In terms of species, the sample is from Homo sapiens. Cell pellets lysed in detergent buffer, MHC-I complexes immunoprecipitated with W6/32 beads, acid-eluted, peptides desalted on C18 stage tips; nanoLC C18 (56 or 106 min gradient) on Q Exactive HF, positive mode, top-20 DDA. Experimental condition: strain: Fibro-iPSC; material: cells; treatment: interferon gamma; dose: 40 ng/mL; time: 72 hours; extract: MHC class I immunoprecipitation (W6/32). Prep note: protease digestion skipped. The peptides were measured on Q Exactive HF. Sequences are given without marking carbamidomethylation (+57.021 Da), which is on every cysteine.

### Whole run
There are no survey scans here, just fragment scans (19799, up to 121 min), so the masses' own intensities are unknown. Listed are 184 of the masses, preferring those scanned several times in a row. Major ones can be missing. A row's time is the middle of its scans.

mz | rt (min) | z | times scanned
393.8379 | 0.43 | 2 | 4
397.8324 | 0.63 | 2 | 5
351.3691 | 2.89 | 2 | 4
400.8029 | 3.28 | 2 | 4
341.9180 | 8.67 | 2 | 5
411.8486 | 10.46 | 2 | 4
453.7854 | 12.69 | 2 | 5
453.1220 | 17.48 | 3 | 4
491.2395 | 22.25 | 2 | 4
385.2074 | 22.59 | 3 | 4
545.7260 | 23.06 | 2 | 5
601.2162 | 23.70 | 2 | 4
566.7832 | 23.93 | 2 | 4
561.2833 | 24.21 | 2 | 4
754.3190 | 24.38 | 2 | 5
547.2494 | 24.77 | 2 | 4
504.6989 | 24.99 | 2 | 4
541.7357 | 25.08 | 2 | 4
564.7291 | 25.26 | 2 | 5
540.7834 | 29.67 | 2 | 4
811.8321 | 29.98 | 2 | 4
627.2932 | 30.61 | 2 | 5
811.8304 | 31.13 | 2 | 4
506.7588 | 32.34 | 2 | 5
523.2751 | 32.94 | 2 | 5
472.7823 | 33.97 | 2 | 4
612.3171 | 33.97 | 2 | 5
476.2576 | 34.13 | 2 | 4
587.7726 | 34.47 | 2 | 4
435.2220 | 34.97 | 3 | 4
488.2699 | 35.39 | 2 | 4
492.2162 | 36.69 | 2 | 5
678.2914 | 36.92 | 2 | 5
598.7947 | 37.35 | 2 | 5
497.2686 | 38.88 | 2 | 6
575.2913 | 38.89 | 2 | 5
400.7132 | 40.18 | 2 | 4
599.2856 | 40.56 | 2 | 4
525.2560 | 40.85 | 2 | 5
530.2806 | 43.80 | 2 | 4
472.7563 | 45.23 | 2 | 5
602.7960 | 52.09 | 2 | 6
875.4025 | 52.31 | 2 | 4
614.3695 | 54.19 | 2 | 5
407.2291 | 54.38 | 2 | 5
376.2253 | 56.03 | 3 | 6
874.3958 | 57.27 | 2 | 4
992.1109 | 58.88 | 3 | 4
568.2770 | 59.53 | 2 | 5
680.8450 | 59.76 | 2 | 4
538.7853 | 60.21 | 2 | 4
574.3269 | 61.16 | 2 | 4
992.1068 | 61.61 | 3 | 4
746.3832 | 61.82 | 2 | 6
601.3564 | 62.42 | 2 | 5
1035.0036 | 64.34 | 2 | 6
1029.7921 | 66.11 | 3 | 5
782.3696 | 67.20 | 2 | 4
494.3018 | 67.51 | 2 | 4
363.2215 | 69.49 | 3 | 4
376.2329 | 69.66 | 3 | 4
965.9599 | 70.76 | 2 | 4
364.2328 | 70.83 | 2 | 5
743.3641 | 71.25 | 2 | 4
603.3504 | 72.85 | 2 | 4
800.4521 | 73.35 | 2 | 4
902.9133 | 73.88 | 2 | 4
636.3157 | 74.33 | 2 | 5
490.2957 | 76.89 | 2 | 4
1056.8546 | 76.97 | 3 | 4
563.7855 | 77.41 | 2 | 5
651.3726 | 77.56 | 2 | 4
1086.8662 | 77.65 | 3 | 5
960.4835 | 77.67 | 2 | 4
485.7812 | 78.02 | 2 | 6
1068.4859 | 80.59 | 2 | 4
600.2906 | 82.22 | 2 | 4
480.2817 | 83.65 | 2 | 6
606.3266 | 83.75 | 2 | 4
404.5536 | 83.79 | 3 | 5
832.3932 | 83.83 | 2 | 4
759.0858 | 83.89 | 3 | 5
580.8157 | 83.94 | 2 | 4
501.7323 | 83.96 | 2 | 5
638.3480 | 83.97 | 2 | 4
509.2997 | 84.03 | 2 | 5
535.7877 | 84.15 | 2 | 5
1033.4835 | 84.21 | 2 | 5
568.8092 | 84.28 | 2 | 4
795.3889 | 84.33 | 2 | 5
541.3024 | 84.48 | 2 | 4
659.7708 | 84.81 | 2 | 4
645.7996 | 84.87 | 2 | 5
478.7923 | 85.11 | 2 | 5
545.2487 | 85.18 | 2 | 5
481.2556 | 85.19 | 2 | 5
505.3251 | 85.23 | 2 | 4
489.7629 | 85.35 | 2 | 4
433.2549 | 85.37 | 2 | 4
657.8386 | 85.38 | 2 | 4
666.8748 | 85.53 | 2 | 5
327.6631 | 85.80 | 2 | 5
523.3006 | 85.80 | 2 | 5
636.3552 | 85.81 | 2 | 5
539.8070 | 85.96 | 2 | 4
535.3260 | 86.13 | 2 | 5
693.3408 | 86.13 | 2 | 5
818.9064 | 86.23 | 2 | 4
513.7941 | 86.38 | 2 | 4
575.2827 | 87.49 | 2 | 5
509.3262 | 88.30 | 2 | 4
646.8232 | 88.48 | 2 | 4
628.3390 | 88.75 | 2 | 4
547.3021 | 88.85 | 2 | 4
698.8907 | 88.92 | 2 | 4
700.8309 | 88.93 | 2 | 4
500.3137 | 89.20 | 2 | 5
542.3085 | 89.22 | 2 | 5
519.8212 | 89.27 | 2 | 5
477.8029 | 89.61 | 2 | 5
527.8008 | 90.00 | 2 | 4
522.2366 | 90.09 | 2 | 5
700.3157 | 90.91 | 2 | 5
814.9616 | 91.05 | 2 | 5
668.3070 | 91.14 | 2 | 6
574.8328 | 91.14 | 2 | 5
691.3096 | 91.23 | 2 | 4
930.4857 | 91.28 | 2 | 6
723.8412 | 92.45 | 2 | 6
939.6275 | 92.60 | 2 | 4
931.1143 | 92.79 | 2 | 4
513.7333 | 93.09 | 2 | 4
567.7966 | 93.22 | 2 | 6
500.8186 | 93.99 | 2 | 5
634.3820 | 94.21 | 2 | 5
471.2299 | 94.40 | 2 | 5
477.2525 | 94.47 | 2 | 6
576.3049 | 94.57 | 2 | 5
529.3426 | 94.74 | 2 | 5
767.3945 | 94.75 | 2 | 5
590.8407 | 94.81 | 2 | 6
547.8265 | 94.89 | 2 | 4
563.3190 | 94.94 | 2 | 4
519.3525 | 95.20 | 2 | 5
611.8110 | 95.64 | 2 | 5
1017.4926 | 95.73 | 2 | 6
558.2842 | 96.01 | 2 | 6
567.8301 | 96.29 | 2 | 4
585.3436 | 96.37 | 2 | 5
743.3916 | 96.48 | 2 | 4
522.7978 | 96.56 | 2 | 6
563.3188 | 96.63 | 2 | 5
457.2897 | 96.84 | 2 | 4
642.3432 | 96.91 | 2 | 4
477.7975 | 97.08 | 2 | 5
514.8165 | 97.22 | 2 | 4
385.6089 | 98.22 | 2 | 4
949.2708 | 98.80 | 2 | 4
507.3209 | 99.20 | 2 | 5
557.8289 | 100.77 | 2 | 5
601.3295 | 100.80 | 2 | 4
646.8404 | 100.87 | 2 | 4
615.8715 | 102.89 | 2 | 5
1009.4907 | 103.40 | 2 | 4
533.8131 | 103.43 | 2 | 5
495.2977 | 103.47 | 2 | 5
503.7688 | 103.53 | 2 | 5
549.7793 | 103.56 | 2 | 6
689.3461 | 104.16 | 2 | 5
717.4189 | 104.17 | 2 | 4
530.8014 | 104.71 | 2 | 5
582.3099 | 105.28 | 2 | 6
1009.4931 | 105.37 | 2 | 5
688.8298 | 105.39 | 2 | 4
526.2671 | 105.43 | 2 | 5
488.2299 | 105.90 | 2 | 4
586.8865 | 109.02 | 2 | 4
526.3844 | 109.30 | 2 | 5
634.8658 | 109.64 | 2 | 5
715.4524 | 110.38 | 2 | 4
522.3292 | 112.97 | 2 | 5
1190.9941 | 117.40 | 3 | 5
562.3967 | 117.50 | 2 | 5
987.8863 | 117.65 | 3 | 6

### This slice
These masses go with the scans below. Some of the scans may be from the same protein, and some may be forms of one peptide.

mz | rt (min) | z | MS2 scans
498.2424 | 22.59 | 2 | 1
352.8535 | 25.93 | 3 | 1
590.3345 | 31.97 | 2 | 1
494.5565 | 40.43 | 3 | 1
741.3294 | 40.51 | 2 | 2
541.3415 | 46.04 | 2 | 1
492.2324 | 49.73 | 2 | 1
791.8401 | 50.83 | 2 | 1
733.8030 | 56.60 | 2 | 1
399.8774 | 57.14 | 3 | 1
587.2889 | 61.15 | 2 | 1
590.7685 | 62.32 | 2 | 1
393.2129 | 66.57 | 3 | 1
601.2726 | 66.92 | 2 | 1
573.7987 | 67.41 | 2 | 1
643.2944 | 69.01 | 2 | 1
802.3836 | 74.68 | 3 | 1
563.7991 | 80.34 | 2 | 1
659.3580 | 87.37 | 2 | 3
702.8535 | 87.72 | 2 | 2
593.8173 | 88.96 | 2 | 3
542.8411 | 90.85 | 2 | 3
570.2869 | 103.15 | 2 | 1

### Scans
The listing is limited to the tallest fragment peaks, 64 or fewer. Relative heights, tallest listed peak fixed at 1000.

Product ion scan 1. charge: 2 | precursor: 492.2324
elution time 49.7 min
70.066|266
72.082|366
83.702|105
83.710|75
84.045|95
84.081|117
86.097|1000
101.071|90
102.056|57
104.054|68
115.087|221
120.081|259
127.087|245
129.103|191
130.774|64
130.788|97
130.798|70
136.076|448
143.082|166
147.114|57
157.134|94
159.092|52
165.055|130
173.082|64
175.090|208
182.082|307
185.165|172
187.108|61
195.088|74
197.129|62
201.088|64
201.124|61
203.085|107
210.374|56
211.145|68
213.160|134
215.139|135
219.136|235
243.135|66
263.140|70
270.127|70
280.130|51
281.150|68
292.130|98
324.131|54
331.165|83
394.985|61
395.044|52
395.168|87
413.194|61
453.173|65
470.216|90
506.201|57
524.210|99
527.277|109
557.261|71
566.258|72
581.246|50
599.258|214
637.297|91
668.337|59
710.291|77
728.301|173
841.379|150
Best hit: AALEEGHAW [99%]
Protein: Growth factor receptor-bound protein 10 (GRB10, Q13322)
Assigned peaks: 413.194 y3, 470.216 y4, 599.258 y5, 728.301 y6, 841.379 y7, 143.082 b2, 581.246 y5-18, 710.291 y6-18, 115.087 a2, 324.131 internal-EGH, 395.168 internal-EGHA, 453.173 internal-EEGH, 84.045 immonium E-18, 86.097 immonium L/I, 102.056 immonium E, 159.092 immonium W

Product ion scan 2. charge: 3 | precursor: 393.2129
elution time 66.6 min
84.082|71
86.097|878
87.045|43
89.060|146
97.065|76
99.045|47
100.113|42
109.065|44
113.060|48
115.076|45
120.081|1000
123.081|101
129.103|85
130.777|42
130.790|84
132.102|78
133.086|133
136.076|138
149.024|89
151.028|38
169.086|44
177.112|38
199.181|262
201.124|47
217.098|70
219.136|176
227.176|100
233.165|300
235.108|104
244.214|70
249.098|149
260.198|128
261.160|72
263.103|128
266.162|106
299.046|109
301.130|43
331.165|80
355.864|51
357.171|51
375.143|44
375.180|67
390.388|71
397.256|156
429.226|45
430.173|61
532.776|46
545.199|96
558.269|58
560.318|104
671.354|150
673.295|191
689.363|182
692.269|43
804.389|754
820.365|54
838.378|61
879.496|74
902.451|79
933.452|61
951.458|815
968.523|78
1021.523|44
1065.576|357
Best hit: LLFDEYHKL [99%]
Protein: Maternal embryonic leucine zipper kinase (MELK, Q14680)
Assigned peaks: 132.102 y1, 260.198 y2, 397.256 y3, 560.318 y4, 689.363 y5, 804.389 y6, 951.458 y7, 532.776 y8(2+), 227.176 b2, 671.354 y5-18, 933.452 y7-18, 199.181 a2, 233.165 internal-LF-28, 235.108 internal-FD-28, 261.160 internal-LF, 263.103 internal-FD, 266.162 internal-HK, 301.130 internal-YH, 429.226 internal-YHK, 430.173 internal-EYH, 545.199 internal-DEYH, 558.269 internal-EYHK, 84.082 immonium K-17, 86.097 immonium L/I, 120.081 immonium F, 136.076 immonium Y

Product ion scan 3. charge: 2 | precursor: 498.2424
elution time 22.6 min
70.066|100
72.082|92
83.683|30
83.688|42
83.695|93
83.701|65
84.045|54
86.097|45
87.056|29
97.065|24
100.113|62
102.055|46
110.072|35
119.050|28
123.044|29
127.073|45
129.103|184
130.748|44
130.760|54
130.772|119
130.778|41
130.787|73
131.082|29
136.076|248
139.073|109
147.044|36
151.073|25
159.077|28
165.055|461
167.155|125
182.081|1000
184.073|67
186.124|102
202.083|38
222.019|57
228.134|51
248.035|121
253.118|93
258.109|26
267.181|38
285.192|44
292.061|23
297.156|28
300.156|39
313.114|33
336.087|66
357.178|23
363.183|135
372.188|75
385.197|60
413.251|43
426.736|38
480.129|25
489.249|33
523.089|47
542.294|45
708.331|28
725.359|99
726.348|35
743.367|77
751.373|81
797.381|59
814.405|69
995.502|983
Best hit: GKVQENSAY [99%]
Protein: Nucleolar complex protein 2 homolog (NOC2L, Q9Y3T9)
Assigned peaks: 182.081 y1, 253.118 y2, 186.124 b2, 285.192 b3, 413.251 b4, 542.294 b5, 743.367 b7, 372.188 b7(2+), 814.405 b8, 267.181 b3-18, 725.359 b7-18, 726.348 b7-17, 363.183 b7-18(2+), 797.381 b8-17, 357.178 internal-VQE, 72.082 immonium V, 84.045 immonium E-18, 87.056 immonium N, 102.055 immonium E, 136.076 immonium Y

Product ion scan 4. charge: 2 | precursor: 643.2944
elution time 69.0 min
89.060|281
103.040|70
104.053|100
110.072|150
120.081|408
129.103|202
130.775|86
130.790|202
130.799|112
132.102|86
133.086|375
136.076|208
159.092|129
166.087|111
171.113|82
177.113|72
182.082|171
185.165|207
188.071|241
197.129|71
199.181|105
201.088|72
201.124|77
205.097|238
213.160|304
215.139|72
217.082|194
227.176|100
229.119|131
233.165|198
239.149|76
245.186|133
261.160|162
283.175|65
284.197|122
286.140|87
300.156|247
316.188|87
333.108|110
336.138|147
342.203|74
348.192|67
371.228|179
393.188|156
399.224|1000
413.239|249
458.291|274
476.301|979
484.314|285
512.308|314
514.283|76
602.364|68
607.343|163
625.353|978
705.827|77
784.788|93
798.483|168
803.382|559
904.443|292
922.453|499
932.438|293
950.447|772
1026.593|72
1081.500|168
Best hit: EALHASHGFMW [90%]
Protein: NADH dehydrogenase [ubiquinone] 1 alpha subcomplex subunit 13 (NDUFA13, Q9P0J0)
Assigned peaks: 205.097 y1, 336.138 y2, 201.088 b2, 803.382 b8, 950.447 b9, 1081.500 b10, 393.188 b8-18(2+), 932.438 b9-18, 922.453 a9, 104.053 immonium M, 110.072 immonium H, 120.081 immonium F, 159.092 immonium W

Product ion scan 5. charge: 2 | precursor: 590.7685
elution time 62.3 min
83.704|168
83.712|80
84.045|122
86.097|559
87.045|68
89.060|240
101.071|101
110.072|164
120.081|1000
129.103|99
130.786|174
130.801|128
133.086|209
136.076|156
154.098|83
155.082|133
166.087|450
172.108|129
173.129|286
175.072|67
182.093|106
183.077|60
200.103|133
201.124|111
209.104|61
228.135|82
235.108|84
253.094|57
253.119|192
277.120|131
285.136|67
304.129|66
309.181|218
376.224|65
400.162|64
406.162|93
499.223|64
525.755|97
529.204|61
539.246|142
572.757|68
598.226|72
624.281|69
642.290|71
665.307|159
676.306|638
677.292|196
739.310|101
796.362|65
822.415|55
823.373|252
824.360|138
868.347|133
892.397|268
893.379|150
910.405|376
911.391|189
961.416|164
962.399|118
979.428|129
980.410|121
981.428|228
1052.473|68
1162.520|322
Best hit: QALEDHFSSF [99%]
Protein: RNA-binding protein 3 (RBM3, P98179)
Assigned peaks: 166.087 y1, 253.119 y2, 624.281 y5, 739.310 y6, 868.347 y7, 981.428 y8, 1052.473 y9, 200.103 b2, 235.108 y2-18, 182.093 b2-18, 183.077 b2-17, 539.246 b5-18, 676.306 b6-18, 677.292 b6-17, 823.373 b7-18, 824.360 b7-17, 910.405 b8-18, 911.391 b8-17, 499.223 b9-18(2+), 101.071 a1, 172.108 a2, 175.072 internal-SS, 253.094 internal-DH, 285.136 internal-HF, 400.162 internal-DHF, 529.204 internal-EDHF, 84.045 immonium E-18, 86.097 immonium L/I, 110.072 immonium H, 120.081 immonium F

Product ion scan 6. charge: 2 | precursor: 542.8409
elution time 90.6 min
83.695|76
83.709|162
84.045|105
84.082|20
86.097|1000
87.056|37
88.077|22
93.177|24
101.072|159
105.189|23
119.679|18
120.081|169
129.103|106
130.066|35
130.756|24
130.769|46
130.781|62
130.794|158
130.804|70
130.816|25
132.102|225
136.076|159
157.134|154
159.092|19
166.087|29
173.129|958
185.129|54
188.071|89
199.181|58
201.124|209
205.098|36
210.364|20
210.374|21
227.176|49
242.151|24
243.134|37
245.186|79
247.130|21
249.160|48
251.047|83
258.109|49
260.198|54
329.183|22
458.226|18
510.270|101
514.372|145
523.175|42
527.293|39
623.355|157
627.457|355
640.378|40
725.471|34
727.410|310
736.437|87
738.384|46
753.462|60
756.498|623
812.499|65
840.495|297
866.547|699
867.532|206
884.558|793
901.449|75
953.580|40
Best hit: SLQELRLLL [99%]
Protein: Transcription cofactor HES-6 (HES6, Q96HZ4)
Assigned peaks: 132.102 y1, 245.186 y2, 514.372 y4, 627.457 y5, 756.498 y6, 884.558 y7, 201.124 b2, 329.183 b3, 458.226 b4, 727.410 b6, 840.495 b7, 953.580 b8, 227.176 y2-18, 866.547 y7-18, 867.532 y7-17, 173.129 a2, 812.499 a7, 242.151 internal-LQ, 243.134 internal-EL, 258.109 internal-QE, 527.293 internal-QELR, 84.045 immonium E-18, 86.097 immonium L/I, 101.072 immonium Q

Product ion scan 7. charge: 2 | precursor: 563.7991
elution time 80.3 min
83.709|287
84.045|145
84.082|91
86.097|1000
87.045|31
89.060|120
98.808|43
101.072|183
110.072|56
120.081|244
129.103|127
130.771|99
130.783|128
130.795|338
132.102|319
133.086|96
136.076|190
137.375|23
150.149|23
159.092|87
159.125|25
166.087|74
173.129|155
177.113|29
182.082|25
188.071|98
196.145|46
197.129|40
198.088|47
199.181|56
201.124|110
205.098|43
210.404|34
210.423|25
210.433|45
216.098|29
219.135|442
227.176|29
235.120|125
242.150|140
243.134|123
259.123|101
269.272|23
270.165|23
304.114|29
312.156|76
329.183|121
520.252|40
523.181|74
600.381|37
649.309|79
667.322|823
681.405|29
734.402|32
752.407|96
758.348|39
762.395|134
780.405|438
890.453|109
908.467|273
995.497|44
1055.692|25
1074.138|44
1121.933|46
Best hit: HPIDGFLQSL [99%]
Protein: Lathosterol oxidase (SC5D, O75845)
Assigned peaks: 132.102 y1, 219.135 y2, 235.120 b2, 520.252 b5, 667.322 b6, 780.405 b7, 908.467 b8, 995.497 b9, 201.124 y2-18, 329.183 y3-18, 649.309 b6-18, 762.395 b7-18, 890.453 b8-18, 752.407 a7, 198.088 internal-QS-18, 205.098 internal-GF, 216.098 internal-QS, 242.150 internal-LQ, 84.045 immonium Q-17, 86.097 immonium L/I, 101.072 immonium Q, 110.072 immonium H, 120.081 immonium F

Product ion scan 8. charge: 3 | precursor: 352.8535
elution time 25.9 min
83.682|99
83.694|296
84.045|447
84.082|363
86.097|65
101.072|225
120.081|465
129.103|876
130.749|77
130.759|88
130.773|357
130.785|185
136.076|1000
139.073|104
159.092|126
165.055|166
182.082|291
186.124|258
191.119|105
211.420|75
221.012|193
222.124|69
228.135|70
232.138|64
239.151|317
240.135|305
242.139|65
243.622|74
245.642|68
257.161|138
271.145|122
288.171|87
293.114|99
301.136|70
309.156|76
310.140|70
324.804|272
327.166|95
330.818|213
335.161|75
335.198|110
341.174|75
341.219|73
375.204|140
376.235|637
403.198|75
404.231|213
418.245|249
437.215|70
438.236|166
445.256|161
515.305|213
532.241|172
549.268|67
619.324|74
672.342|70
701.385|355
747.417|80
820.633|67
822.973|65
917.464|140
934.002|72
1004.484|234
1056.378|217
Best hit: GKAFSQKQY [99%]
Protein: Zinc finger protein OZF (ZNF146, Q15072)
Assigned peaks: 182.082 y1, 310.140 y2, 438.236 y3, 327.166 y5(2+), 186.124 b2, 257.161 b3, 404.231 b4, 619.324 b6, 747.417 b7, 293.114 y2-17, 549.268 y4-17, 239.151 b3-18, 240.135 b3-17, 376.235 a4, 84.045 immonium Q-17, 84.082 immonium K-17, 101.072 immonium Q, 120.081 immonium F, 136.076 immonium Y

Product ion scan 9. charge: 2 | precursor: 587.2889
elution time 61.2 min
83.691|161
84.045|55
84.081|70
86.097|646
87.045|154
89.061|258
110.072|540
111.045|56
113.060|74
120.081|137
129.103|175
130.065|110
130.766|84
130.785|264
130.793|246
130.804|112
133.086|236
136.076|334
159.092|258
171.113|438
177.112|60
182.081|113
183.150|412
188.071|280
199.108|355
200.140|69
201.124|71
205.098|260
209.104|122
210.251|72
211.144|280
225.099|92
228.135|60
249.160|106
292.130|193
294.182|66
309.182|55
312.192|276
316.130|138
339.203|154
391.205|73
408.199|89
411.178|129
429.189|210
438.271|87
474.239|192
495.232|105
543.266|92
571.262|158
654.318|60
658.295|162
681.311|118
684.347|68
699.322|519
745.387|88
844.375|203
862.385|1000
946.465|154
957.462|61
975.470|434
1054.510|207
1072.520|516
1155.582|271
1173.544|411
Best hit: TPLYGNVHSW [99%]
Protein: BCL-6 corepressor (BCOR, Q6W2J9)
Assigned peaks: 205.098 y1, 292.130 y2, 429.189 y3, 699.322 y6, 862.385 y7, 975.470 y8, 1072.520 y9, 199.108 b2, 312.192 b3, 745.387 b7, 411.178 y3-18, 681.311 y6-18, 844.375 y7-18, 957.462 y8-18, 1054.510 y9-18, 294.182 b3-18, 171.113 a2, 183.150 internal-PL-28, 211.144 internal-PL, 225.099 internal-HS, 408.199 internal-GNVH, 86.097 immonium L/I, 110.072 immonium H, 136.076 immonium Y, 159.092 immonium W

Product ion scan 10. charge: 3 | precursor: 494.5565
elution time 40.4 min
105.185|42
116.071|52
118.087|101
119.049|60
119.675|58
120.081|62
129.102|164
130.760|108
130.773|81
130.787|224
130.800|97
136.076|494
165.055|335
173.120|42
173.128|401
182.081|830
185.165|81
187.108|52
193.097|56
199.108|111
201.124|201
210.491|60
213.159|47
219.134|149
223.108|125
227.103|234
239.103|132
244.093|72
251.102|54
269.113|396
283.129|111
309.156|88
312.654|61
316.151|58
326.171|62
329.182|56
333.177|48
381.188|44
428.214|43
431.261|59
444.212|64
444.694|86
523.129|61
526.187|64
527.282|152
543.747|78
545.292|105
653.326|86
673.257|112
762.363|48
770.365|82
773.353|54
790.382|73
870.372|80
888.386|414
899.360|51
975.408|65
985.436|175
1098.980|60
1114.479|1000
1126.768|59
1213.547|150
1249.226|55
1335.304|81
Best hit: SKFSHDADPEVSY [98%]
Protein: 26S proteasome non-ATPase regulatory subunit 2 (PSMD2, Q13200)
Assigned peaks: 182.081 y1, 269.113 y2, 773.353 b7, 888.386 b8, 444.694 b8(2+), 985.436 b9, 1114.479 b10, 1213.547 b11, 251.102 y2-18, 199.108 b2-17, 870.372 b8-18, 187.108 internal-VS, 227.103 internal-PE, 316.151 internal-EVS, 326.171 internal-PEV, 120.081 immonium F, 136.076 immonium Y

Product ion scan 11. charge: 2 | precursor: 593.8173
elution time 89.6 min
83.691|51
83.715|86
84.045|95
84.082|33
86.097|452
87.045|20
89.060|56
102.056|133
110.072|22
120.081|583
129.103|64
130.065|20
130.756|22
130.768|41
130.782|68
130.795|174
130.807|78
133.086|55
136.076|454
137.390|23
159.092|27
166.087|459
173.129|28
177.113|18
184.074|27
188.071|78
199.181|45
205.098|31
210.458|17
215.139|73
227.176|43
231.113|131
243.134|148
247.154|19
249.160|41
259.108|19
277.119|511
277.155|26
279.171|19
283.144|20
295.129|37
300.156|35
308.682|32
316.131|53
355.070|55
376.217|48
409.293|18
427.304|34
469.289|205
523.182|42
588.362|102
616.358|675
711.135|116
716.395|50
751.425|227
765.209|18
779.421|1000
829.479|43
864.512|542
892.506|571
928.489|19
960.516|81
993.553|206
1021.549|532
Best hit: RAIQFYLEF [99%]
Protein: Clathrin heavy chain 1 (CLTC, Q00610)
Assigned peaks: 166.087 y1, 295.129 y2, 469.289 b4, 616.358 b5, 308.682 b5(2+), 779.421 b6, 892.506 b7, 1021.549 b8, 277.119 y2-18, 588.362 a5, 751.425 a6, 864.512 a7, 993.553 a8, 215.139 internal-LE-28, 243.134 internal-LE, 249.160 internal-YL-28, 277.155 internal-YL, 84.045 immonium E-18, 86.097 immonium L/I, 102.056 immonium E, 120.081 immonium F, 136.076 immonium Y

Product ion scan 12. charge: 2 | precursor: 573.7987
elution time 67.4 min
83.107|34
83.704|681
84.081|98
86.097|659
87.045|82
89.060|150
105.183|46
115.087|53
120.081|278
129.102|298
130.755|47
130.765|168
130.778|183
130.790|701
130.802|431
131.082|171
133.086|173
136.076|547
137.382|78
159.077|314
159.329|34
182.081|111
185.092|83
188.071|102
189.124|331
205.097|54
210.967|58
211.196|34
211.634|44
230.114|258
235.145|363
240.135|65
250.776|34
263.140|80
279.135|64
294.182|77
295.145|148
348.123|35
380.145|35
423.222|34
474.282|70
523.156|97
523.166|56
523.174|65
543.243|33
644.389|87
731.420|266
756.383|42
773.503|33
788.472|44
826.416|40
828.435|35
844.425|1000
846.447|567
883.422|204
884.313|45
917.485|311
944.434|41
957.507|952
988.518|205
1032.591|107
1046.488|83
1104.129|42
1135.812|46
Best hit: SAAADSAVRLW [99%]
Protein: Elongator complex protein 2 (ELP2, Q6IA86)
Assigned peaks: 205.097 y1, 474.282 y3, 644.389 y5, 731.420 y6, 846.447 y7, 917.485 y8, 988.518 y9, 159.077 b2, 230.114 b3, 828.435 y7-18, 131.082 a2, 86.097 immonium L/I

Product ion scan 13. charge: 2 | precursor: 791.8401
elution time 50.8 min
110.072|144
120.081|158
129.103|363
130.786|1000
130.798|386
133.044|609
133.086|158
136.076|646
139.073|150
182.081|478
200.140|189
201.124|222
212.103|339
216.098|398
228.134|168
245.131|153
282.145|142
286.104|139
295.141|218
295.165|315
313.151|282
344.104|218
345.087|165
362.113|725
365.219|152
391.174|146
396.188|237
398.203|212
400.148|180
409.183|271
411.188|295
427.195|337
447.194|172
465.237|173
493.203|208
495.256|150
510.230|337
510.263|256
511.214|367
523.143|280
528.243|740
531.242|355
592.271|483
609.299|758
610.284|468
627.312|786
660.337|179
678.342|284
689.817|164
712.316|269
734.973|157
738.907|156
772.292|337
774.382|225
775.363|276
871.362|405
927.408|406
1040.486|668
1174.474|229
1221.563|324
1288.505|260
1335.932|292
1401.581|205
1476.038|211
Best hit: NSCPPSEVSDTNLY [99%]
Protein: Antiviral innate immune response receptor RIG-I (RIGI, O95786)
Assigned peaks: 182.081 y1, 295.165 y2, 712.316 y6, 1221.563 y11, 362.113 b3, 772.292 b7, 871.362 b8, 1174.474 b11, 1288.505 b12, 344.104 b3-18, 345.087 b3-17, 282.145 internal-PPS, 411.188 internal-PPSE, 133.044 immonium C(cam), 136.076 immonium Y

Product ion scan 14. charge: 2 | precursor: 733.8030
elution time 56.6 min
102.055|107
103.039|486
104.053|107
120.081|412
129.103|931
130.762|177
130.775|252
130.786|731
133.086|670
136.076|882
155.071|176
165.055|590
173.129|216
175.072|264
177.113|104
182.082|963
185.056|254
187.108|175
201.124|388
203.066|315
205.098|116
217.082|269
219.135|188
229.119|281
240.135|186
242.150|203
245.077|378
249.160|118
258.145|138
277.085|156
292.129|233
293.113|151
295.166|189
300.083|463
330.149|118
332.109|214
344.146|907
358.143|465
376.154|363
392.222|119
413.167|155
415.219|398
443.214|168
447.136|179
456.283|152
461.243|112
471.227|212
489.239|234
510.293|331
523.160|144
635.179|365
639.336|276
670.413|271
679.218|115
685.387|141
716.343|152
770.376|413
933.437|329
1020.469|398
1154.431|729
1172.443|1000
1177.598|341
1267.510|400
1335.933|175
Best hit: DSDESYMEKSLY [99%]
Protein: Claspin (CLSPN, Q9HAW4)
Assigned peaks: 182.082 y1, 295.166 y2, 510.293 y4, 639.336 y5, 770.376 y6, 933.437 y7, 1020.469 y8, 203.066 b2, 447.136 b4, 1172.443 b10, 185.056 b2-18, 300.083 b3-18, 679.218 b6-18, 1154.431 b10-18, 1267.510 b11-18, 175.072 a2, 332.109 internal-SDE, 102.055 immonium E, 104.053 immonium M, 136.076 immonium Y

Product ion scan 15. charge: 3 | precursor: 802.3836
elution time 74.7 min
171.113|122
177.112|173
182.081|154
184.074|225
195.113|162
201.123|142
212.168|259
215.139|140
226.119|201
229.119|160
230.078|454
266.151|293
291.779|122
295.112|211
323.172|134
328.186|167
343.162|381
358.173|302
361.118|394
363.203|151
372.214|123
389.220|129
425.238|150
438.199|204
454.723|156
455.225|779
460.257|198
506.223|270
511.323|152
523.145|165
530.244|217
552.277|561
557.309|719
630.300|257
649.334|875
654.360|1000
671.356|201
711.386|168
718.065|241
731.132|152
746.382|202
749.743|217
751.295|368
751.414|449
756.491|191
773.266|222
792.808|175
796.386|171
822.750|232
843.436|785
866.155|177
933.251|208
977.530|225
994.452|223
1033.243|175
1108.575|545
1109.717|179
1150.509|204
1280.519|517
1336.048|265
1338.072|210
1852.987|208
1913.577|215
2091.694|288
Best hit: unknown

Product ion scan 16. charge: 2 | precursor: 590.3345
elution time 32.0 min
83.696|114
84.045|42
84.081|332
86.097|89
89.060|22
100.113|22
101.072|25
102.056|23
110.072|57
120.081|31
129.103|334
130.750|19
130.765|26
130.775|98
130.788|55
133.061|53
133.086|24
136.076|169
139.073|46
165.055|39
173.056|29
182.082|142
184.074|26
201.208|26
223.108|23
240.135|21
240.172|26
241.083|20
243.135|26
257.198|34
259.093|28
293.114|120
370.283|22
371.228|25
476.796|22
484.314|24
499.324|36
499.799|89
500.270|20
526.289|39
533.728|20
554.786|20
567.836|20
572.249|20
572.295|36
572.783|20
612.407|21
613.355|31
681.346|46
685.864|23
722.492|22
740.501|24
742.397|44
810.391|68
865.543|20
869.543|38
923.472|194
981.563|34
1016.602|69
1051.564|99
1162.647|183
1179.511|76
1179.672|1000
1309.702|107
Best hit: KKIEKLEEY [99%]
Protein: Antiviral innate immune response receptor RIG-I (RIGI, O95786)
Assigned peaks: 182.082 y1, 681.346 y5, 810.391 y6, 923.472 y7, 1051.564 y8, 526.289 y8(2+), 257.198 b2, 370.283 b3, 499.324 b4, 740.501 b6, 869.543 b7, 499.799 b8(2+), 293.114 y2-18, 240.172 b2-17, 722.492 b6-18, 981.563 b8-17, 1179.672 prec, 371.228 internal-KIE, 484.314 internal-IEKL, 500.270 internal-EKLE, 84.045 immonium E-18, 84.081 immonium K-17, 86.097 immonium L/I, 102.056 immonium E, 136.076 immonium Y

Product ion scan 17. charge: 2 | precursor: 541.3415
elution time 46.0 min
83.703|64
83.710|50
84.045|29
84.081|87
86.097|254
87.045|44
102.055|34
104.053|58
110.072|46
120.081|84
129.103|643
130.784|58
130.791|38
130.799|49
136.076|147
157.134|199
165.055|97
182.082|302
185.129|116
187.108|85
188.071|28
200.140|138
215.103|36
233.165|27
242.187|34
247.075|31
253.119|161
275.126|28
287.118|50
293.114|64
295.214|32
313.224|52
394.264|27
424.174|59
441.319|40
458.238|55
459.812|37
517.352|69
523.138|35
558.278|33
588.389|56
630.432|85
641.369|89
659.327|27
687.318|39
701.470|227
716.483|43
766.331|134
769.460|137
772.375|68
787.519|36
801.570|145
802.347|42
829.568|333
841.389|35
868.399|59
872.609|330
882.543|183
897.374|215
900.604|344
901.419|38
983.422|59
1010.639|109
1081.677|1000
Best hit: AKLKKFIAY [99%]
Protein: DNA replication licensing factor MCM5 (MCM5, P33992)
Assigned peaks: 182.082 y1, 253.119 y2, 641.369 y5, 769.460 y6, 882.543 y7, 1010.639 y8, 200.140 b2, 313.224 b3, 441.319 b4, 716.483 b6, 829.568 b7, 900.604 b8, 295.214 b3-18, 801.570 a7, 872.609 a8, 1081.677 prec, 517.352 internal-LKKF, 84.081 immonium K-17, 86.097 immonium L/I, 120.081 immonium F, 136.076 immonium Y

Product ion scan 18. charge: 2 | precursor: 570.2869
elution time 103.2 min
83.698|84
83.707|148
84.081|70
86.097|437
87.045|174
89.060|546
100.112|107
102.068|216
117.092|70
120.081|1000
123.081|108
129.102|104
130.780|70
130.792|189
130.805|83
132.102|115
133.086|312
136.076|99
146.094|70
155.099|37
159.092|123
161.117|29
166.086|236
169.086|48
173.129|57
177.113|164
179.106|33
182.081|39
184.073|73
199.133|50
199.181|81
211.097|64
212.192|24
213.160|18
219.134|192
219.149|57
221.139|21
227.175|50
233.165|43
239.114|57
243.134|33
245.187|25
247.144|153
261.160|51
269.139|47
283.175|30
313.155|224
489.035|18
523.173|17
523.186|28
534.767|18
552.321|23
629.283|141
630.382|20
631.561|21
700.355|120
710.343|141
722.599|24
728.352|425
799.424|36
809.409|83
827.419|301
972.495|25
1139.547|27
Best hit: HTFWGVVFF [99%]
Protein: Gamma-secretase subunit APH-1A (APH1A, Q96BI3)
Assigned peaks: 166.086 y1, 313.155 y2, 239.114 b2, 629.283 b5, 728.352 b6, 827.419 b7, 710.343 b6-18, 809.409 b7-18, 700.355 a6, 799.424 a7, 120.081 immonium F, 159.092 immonium W

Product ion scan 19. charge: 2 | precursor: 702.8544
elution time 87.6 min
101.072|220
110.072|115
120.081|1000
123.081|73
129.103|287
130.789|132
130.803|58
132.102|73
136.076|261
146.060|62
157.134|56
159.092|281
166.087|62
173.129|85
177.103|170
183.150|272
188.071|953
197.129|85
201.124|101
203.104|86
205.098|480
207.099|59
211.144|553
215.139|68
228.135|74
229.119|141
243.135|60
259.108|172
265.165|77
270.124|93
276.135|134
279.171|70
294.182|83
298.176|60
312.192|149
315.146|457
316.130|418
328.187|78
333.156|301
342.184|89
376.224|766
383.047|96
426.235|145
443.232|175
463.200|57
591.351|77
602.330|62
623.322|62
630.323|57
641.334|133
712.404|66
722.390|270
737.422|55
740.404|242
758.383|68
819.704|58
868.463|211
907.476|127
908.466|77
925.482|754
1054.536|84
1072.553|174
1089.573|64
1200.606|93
Best hit: MPLTPTVQGFQW [98%]
Protein: NBPF family member NBPF3 (NBPF3, Q9H094)
Assigned peaks: 205.098 y1, 333.156 y2, 342.184 b3, 443.232 b4, 641.334 b6, 740.404 b7, 868.463 b8, 925.482 b9, 1072.553 b10, 1200.606 b11, 315.146 y2-18, 316.130 y2-17, 463.200 y3-17, 623.322 b6-18, 722.390 b7-18, 907.476 b9-18, 1054.536 b10-18, 712.404 a7, 173.129 internal-TV-28, 183.150 internal-PL-28, 197.129 internal-LT-18, 201.124 internal-TV, 211.144 internal-PL, 215.139 internal-LT, 228.135 internal-VQ, 276.135 internal-FQ, 294.182 internal-PLT-18, 298.176 internal-PTV, 312.192 internal-PLT, 426.235 internal-PTVQ, 630.323 internal-PTVQGF, 101.072 immonium Q, 120.081 immonium F, 159.092 immonium W

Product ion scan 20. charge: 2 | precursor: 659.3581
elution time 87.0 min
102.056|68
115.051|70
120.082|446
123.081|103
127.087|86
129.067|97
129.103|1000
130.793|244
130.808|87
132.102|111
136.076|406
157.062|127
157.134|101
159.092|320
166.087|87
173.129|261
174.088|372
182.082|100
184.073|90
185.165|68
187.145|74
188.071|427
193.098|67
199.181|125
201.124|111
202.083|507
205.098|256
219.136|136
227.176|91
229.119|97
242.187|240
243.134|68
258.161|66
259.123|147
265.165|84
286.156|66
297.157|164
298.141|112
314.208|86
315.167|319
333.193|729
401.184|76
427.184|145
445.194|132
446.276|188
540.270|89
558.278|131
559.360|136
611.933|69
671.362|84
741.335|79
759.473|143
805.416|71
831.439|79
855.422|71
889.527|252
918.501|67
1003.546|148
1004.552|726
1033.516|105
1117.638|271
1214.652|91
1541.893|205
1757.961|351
Best hit: NSLDESILLKW [99%]
Protein: Hexokinase-2 (HK2, P52789)
Assigned peaks: 205.098 y1, 333.193 y2, 446.276 y3, 559.360 y4, 759.473 y6, 1003.546 y8, 202.083 b2, 315.167 b3, 184.073 b2-18, 297.157 b3-18, 298.141 b3-17, 741.335 b7-18, 174.088 a2, 314.208 internal-SIL, 445.194 internal-SLDE, 102.056 immonium E, 159.092 immonium W

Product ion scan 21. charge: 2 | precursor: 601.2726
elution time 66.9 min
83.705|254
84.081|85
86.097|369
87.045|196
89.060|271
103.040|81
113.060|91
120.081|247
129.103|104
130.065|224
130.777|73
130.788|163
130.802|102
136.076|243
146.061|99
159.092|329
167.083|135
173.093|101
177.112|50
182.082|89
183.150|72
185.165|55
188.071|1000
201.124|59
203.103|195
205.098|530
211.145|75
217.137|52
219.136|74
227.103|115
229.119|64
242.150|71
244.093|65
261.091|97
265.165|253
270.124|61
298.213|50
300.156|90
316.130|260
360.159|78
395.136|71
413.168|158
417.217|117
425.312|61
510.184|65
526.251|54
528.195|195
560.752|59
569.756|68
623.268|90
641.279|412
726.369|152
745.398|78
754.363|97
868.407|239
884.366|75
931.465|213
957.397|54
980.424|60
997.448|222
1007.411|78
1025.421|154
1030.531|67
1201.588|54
Best hit: LPEGEDLNEW [99%]
Protein: MOB kinase activator 1A (MOB1A, Q9H8S9) (or a close relative)
Assigned peaks: 205.098 y1, 211.145 b2, 526.251 b5, 641.279 b6, 754.363 b7, 868.407 b8, 997.448 b9, 316.130 y2-18, 623.268 b6-18, 980.424 b9-17, 183.150 a2, 726.369 a7, 413.168 internal-PEGE, 528.195 internal-PEGED, 86.097 immonium L/I, 159.092 immonium W

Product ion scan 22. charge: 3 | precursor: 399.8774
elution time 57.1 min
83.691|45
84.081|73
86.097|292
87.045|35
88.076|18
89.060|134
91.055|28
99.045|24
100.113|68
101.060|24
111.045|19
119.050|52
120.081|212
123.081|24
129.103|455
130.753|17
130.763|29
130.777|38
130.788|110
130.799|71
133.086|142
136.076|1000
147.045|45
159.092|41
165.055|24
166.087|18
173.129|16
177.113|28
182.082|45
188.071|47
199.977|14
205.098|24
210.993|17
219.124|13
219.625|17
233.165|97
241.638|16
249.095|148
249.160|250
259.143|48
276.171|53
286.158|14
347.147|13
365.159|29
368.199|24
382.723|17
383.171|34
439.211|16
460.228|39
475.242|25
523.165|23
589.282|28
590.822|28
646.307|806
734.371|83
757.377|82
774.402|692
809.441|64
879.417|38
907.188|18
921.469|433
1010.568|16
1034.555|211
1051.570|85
Best hit: YLFKGNNRW [99%]
Protein: Clathrin heavy chain 1 (CLTC, Q00610)
Assigned peaks: 205.098 y1, 475.242 y3, 589.282 y4, 646.307 y5, 774.402 y6, 921.469 y7, 1034.555 y8, 757.377 y6-17, 259.143 b2-18, 249.160 a2, 276.171 internal-FK, 84.081 immonium K-17, 86.097 immonium L/I, 120.081 immonium F, 136.076 immonium Y, 159.092 immonium W

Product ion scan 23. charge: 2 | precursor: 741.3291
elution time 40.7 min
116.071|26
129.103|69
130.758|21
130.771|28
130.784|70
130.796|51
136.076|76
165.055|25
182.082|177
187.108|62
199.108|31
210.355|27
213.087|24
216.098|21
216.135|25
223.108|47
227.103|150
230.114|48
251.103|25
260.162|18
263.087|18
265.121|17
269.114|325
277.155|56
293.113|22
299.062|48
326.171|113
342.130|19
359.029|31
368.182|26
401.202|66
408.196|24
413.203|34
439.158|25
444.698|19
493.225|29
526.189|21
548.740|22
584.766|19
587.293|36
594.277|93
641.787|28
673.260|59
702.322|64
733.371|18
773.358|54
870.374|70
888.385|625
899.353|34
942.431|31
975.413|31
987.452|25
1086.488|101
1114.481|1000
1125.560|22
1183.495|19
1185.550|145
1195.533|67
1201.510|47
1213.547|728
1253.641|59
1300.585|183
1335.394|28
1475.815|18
The same neutral mass as scan 10, at another charge and at about the same time. Shared peaks include that scan's b7, b8, b8(2+), b10, b11, y1 and y2.
Best hit: SKFSHDADPEVSY [99%]
Protein: 26S proteasome non-ATPase regulatory subunit 2 (PSMD2, Q13200)
Assigned peaks: 182.082 y1, 269.114 y2, 368.182 y3, 594.277 y5, 216.135 b2, 587.293 b5, 702.322 b6, 773.358 b7, 888.385 b8, 444.698 b8(2+), 493.225 b9(2+), 1114.481 b10, 1213.547 b11, 1300.585 b12, 251.103 y2-18, 199.108 b2-17, 870.374 b8-18, 548.740 b10-18(2+), 1195.533 b11-18, 641.787 b12-18(2+), 1086.488 a10, 1185.550 a11, 187.108 internal-VS, 213.087 internal-DP, 227.103 internal-PE, 326.171 internal-PEV, 342.130 internal-DPE, 413.203 internal-PEVS, 439.158 internal-HDAD, 136.076 immonium Y

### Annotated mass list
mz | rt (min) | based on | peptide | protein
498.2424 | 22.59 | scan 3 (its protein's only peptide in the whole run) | GKVQENSAY | NOC2L (rests on one peptide)
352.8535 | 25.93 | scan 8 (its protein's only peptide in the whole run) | GKAFSQKQY | ZNF146 (rests on one peptide)
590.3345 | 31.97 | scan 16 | KKIEKLEEY | RIGI
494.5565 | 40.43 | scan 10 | SKFSHDADPEVSY | PSMD2
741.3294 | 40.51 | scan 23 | SKFSHDADPEVSY | PSMD2
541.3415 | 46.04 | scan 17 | AKLKKFIAY | MCM5
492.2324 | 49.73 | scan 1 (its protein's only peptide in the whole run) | AALEEGHAW | GRB10 (rests on one peptide)
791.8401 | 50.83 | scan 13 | NSCPPSEVSDTNLY | RIGI
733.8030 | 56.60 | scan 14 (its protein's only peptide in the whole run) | DSDESYMEKSLY | CLSPN (rests on one peptide)
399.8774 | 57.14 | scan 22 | YLFKGNNRW | CLTC
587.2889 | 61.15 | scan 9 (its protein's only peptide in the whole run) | TPLYGNVHSW | BCOR (rests on one peptide)
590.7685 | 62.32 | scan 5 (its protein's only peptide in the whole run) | QALEDHFSSF | RBM3 (rests on one peptide)
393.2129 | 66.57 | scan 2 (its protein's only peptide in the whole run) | LLFDEYHKL | MELK (rests on one peptide)
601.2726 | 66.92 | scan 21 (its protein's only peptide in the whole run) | LPEGEDLNEW | MOB1A (or a close relative) (rests on one peptide)
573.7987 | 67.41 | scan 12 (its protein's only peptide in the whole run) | SAAADSAVRLW | ELP2 (rests on one peptide)
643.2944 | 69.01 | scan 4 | EALHASHGFMW | NDUFA13
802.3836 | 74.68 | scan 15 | unknown | -
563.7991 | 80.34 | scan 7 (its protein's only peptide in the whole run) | HPIDGFLQSL | SC5D (rests on one peptide)
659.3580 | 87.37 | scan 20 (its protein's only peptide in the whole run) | NSLDESILLKW | HK2 (rests on one peptide)
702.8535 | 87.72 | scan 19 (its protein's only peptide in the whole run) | MPLTPTVQGFQW | NBPF3 (rests on one peptide)
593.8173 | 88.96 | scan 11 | RAIQFYLEF | CLTC
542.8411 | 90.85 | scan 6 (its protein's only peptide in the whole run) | SLQELRLLL | HES6 (rests on one peptide)
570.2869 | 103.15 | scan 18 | HTFWGVVFF | APH1A

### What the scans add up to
- Scans 11 and 22: 2 peptides of Clathrin heavy chain 1 (CLTC, Q00610). These scans cover residues 1406-1414 and 1513-1521 of its 1675 residues.
- Scans 13 and 16: 2 peptides of Antiviral innate immune response receptor RIG-I (RIGI, O95786). These scans cover residues 95-103 and 225-238 of its 925 residues.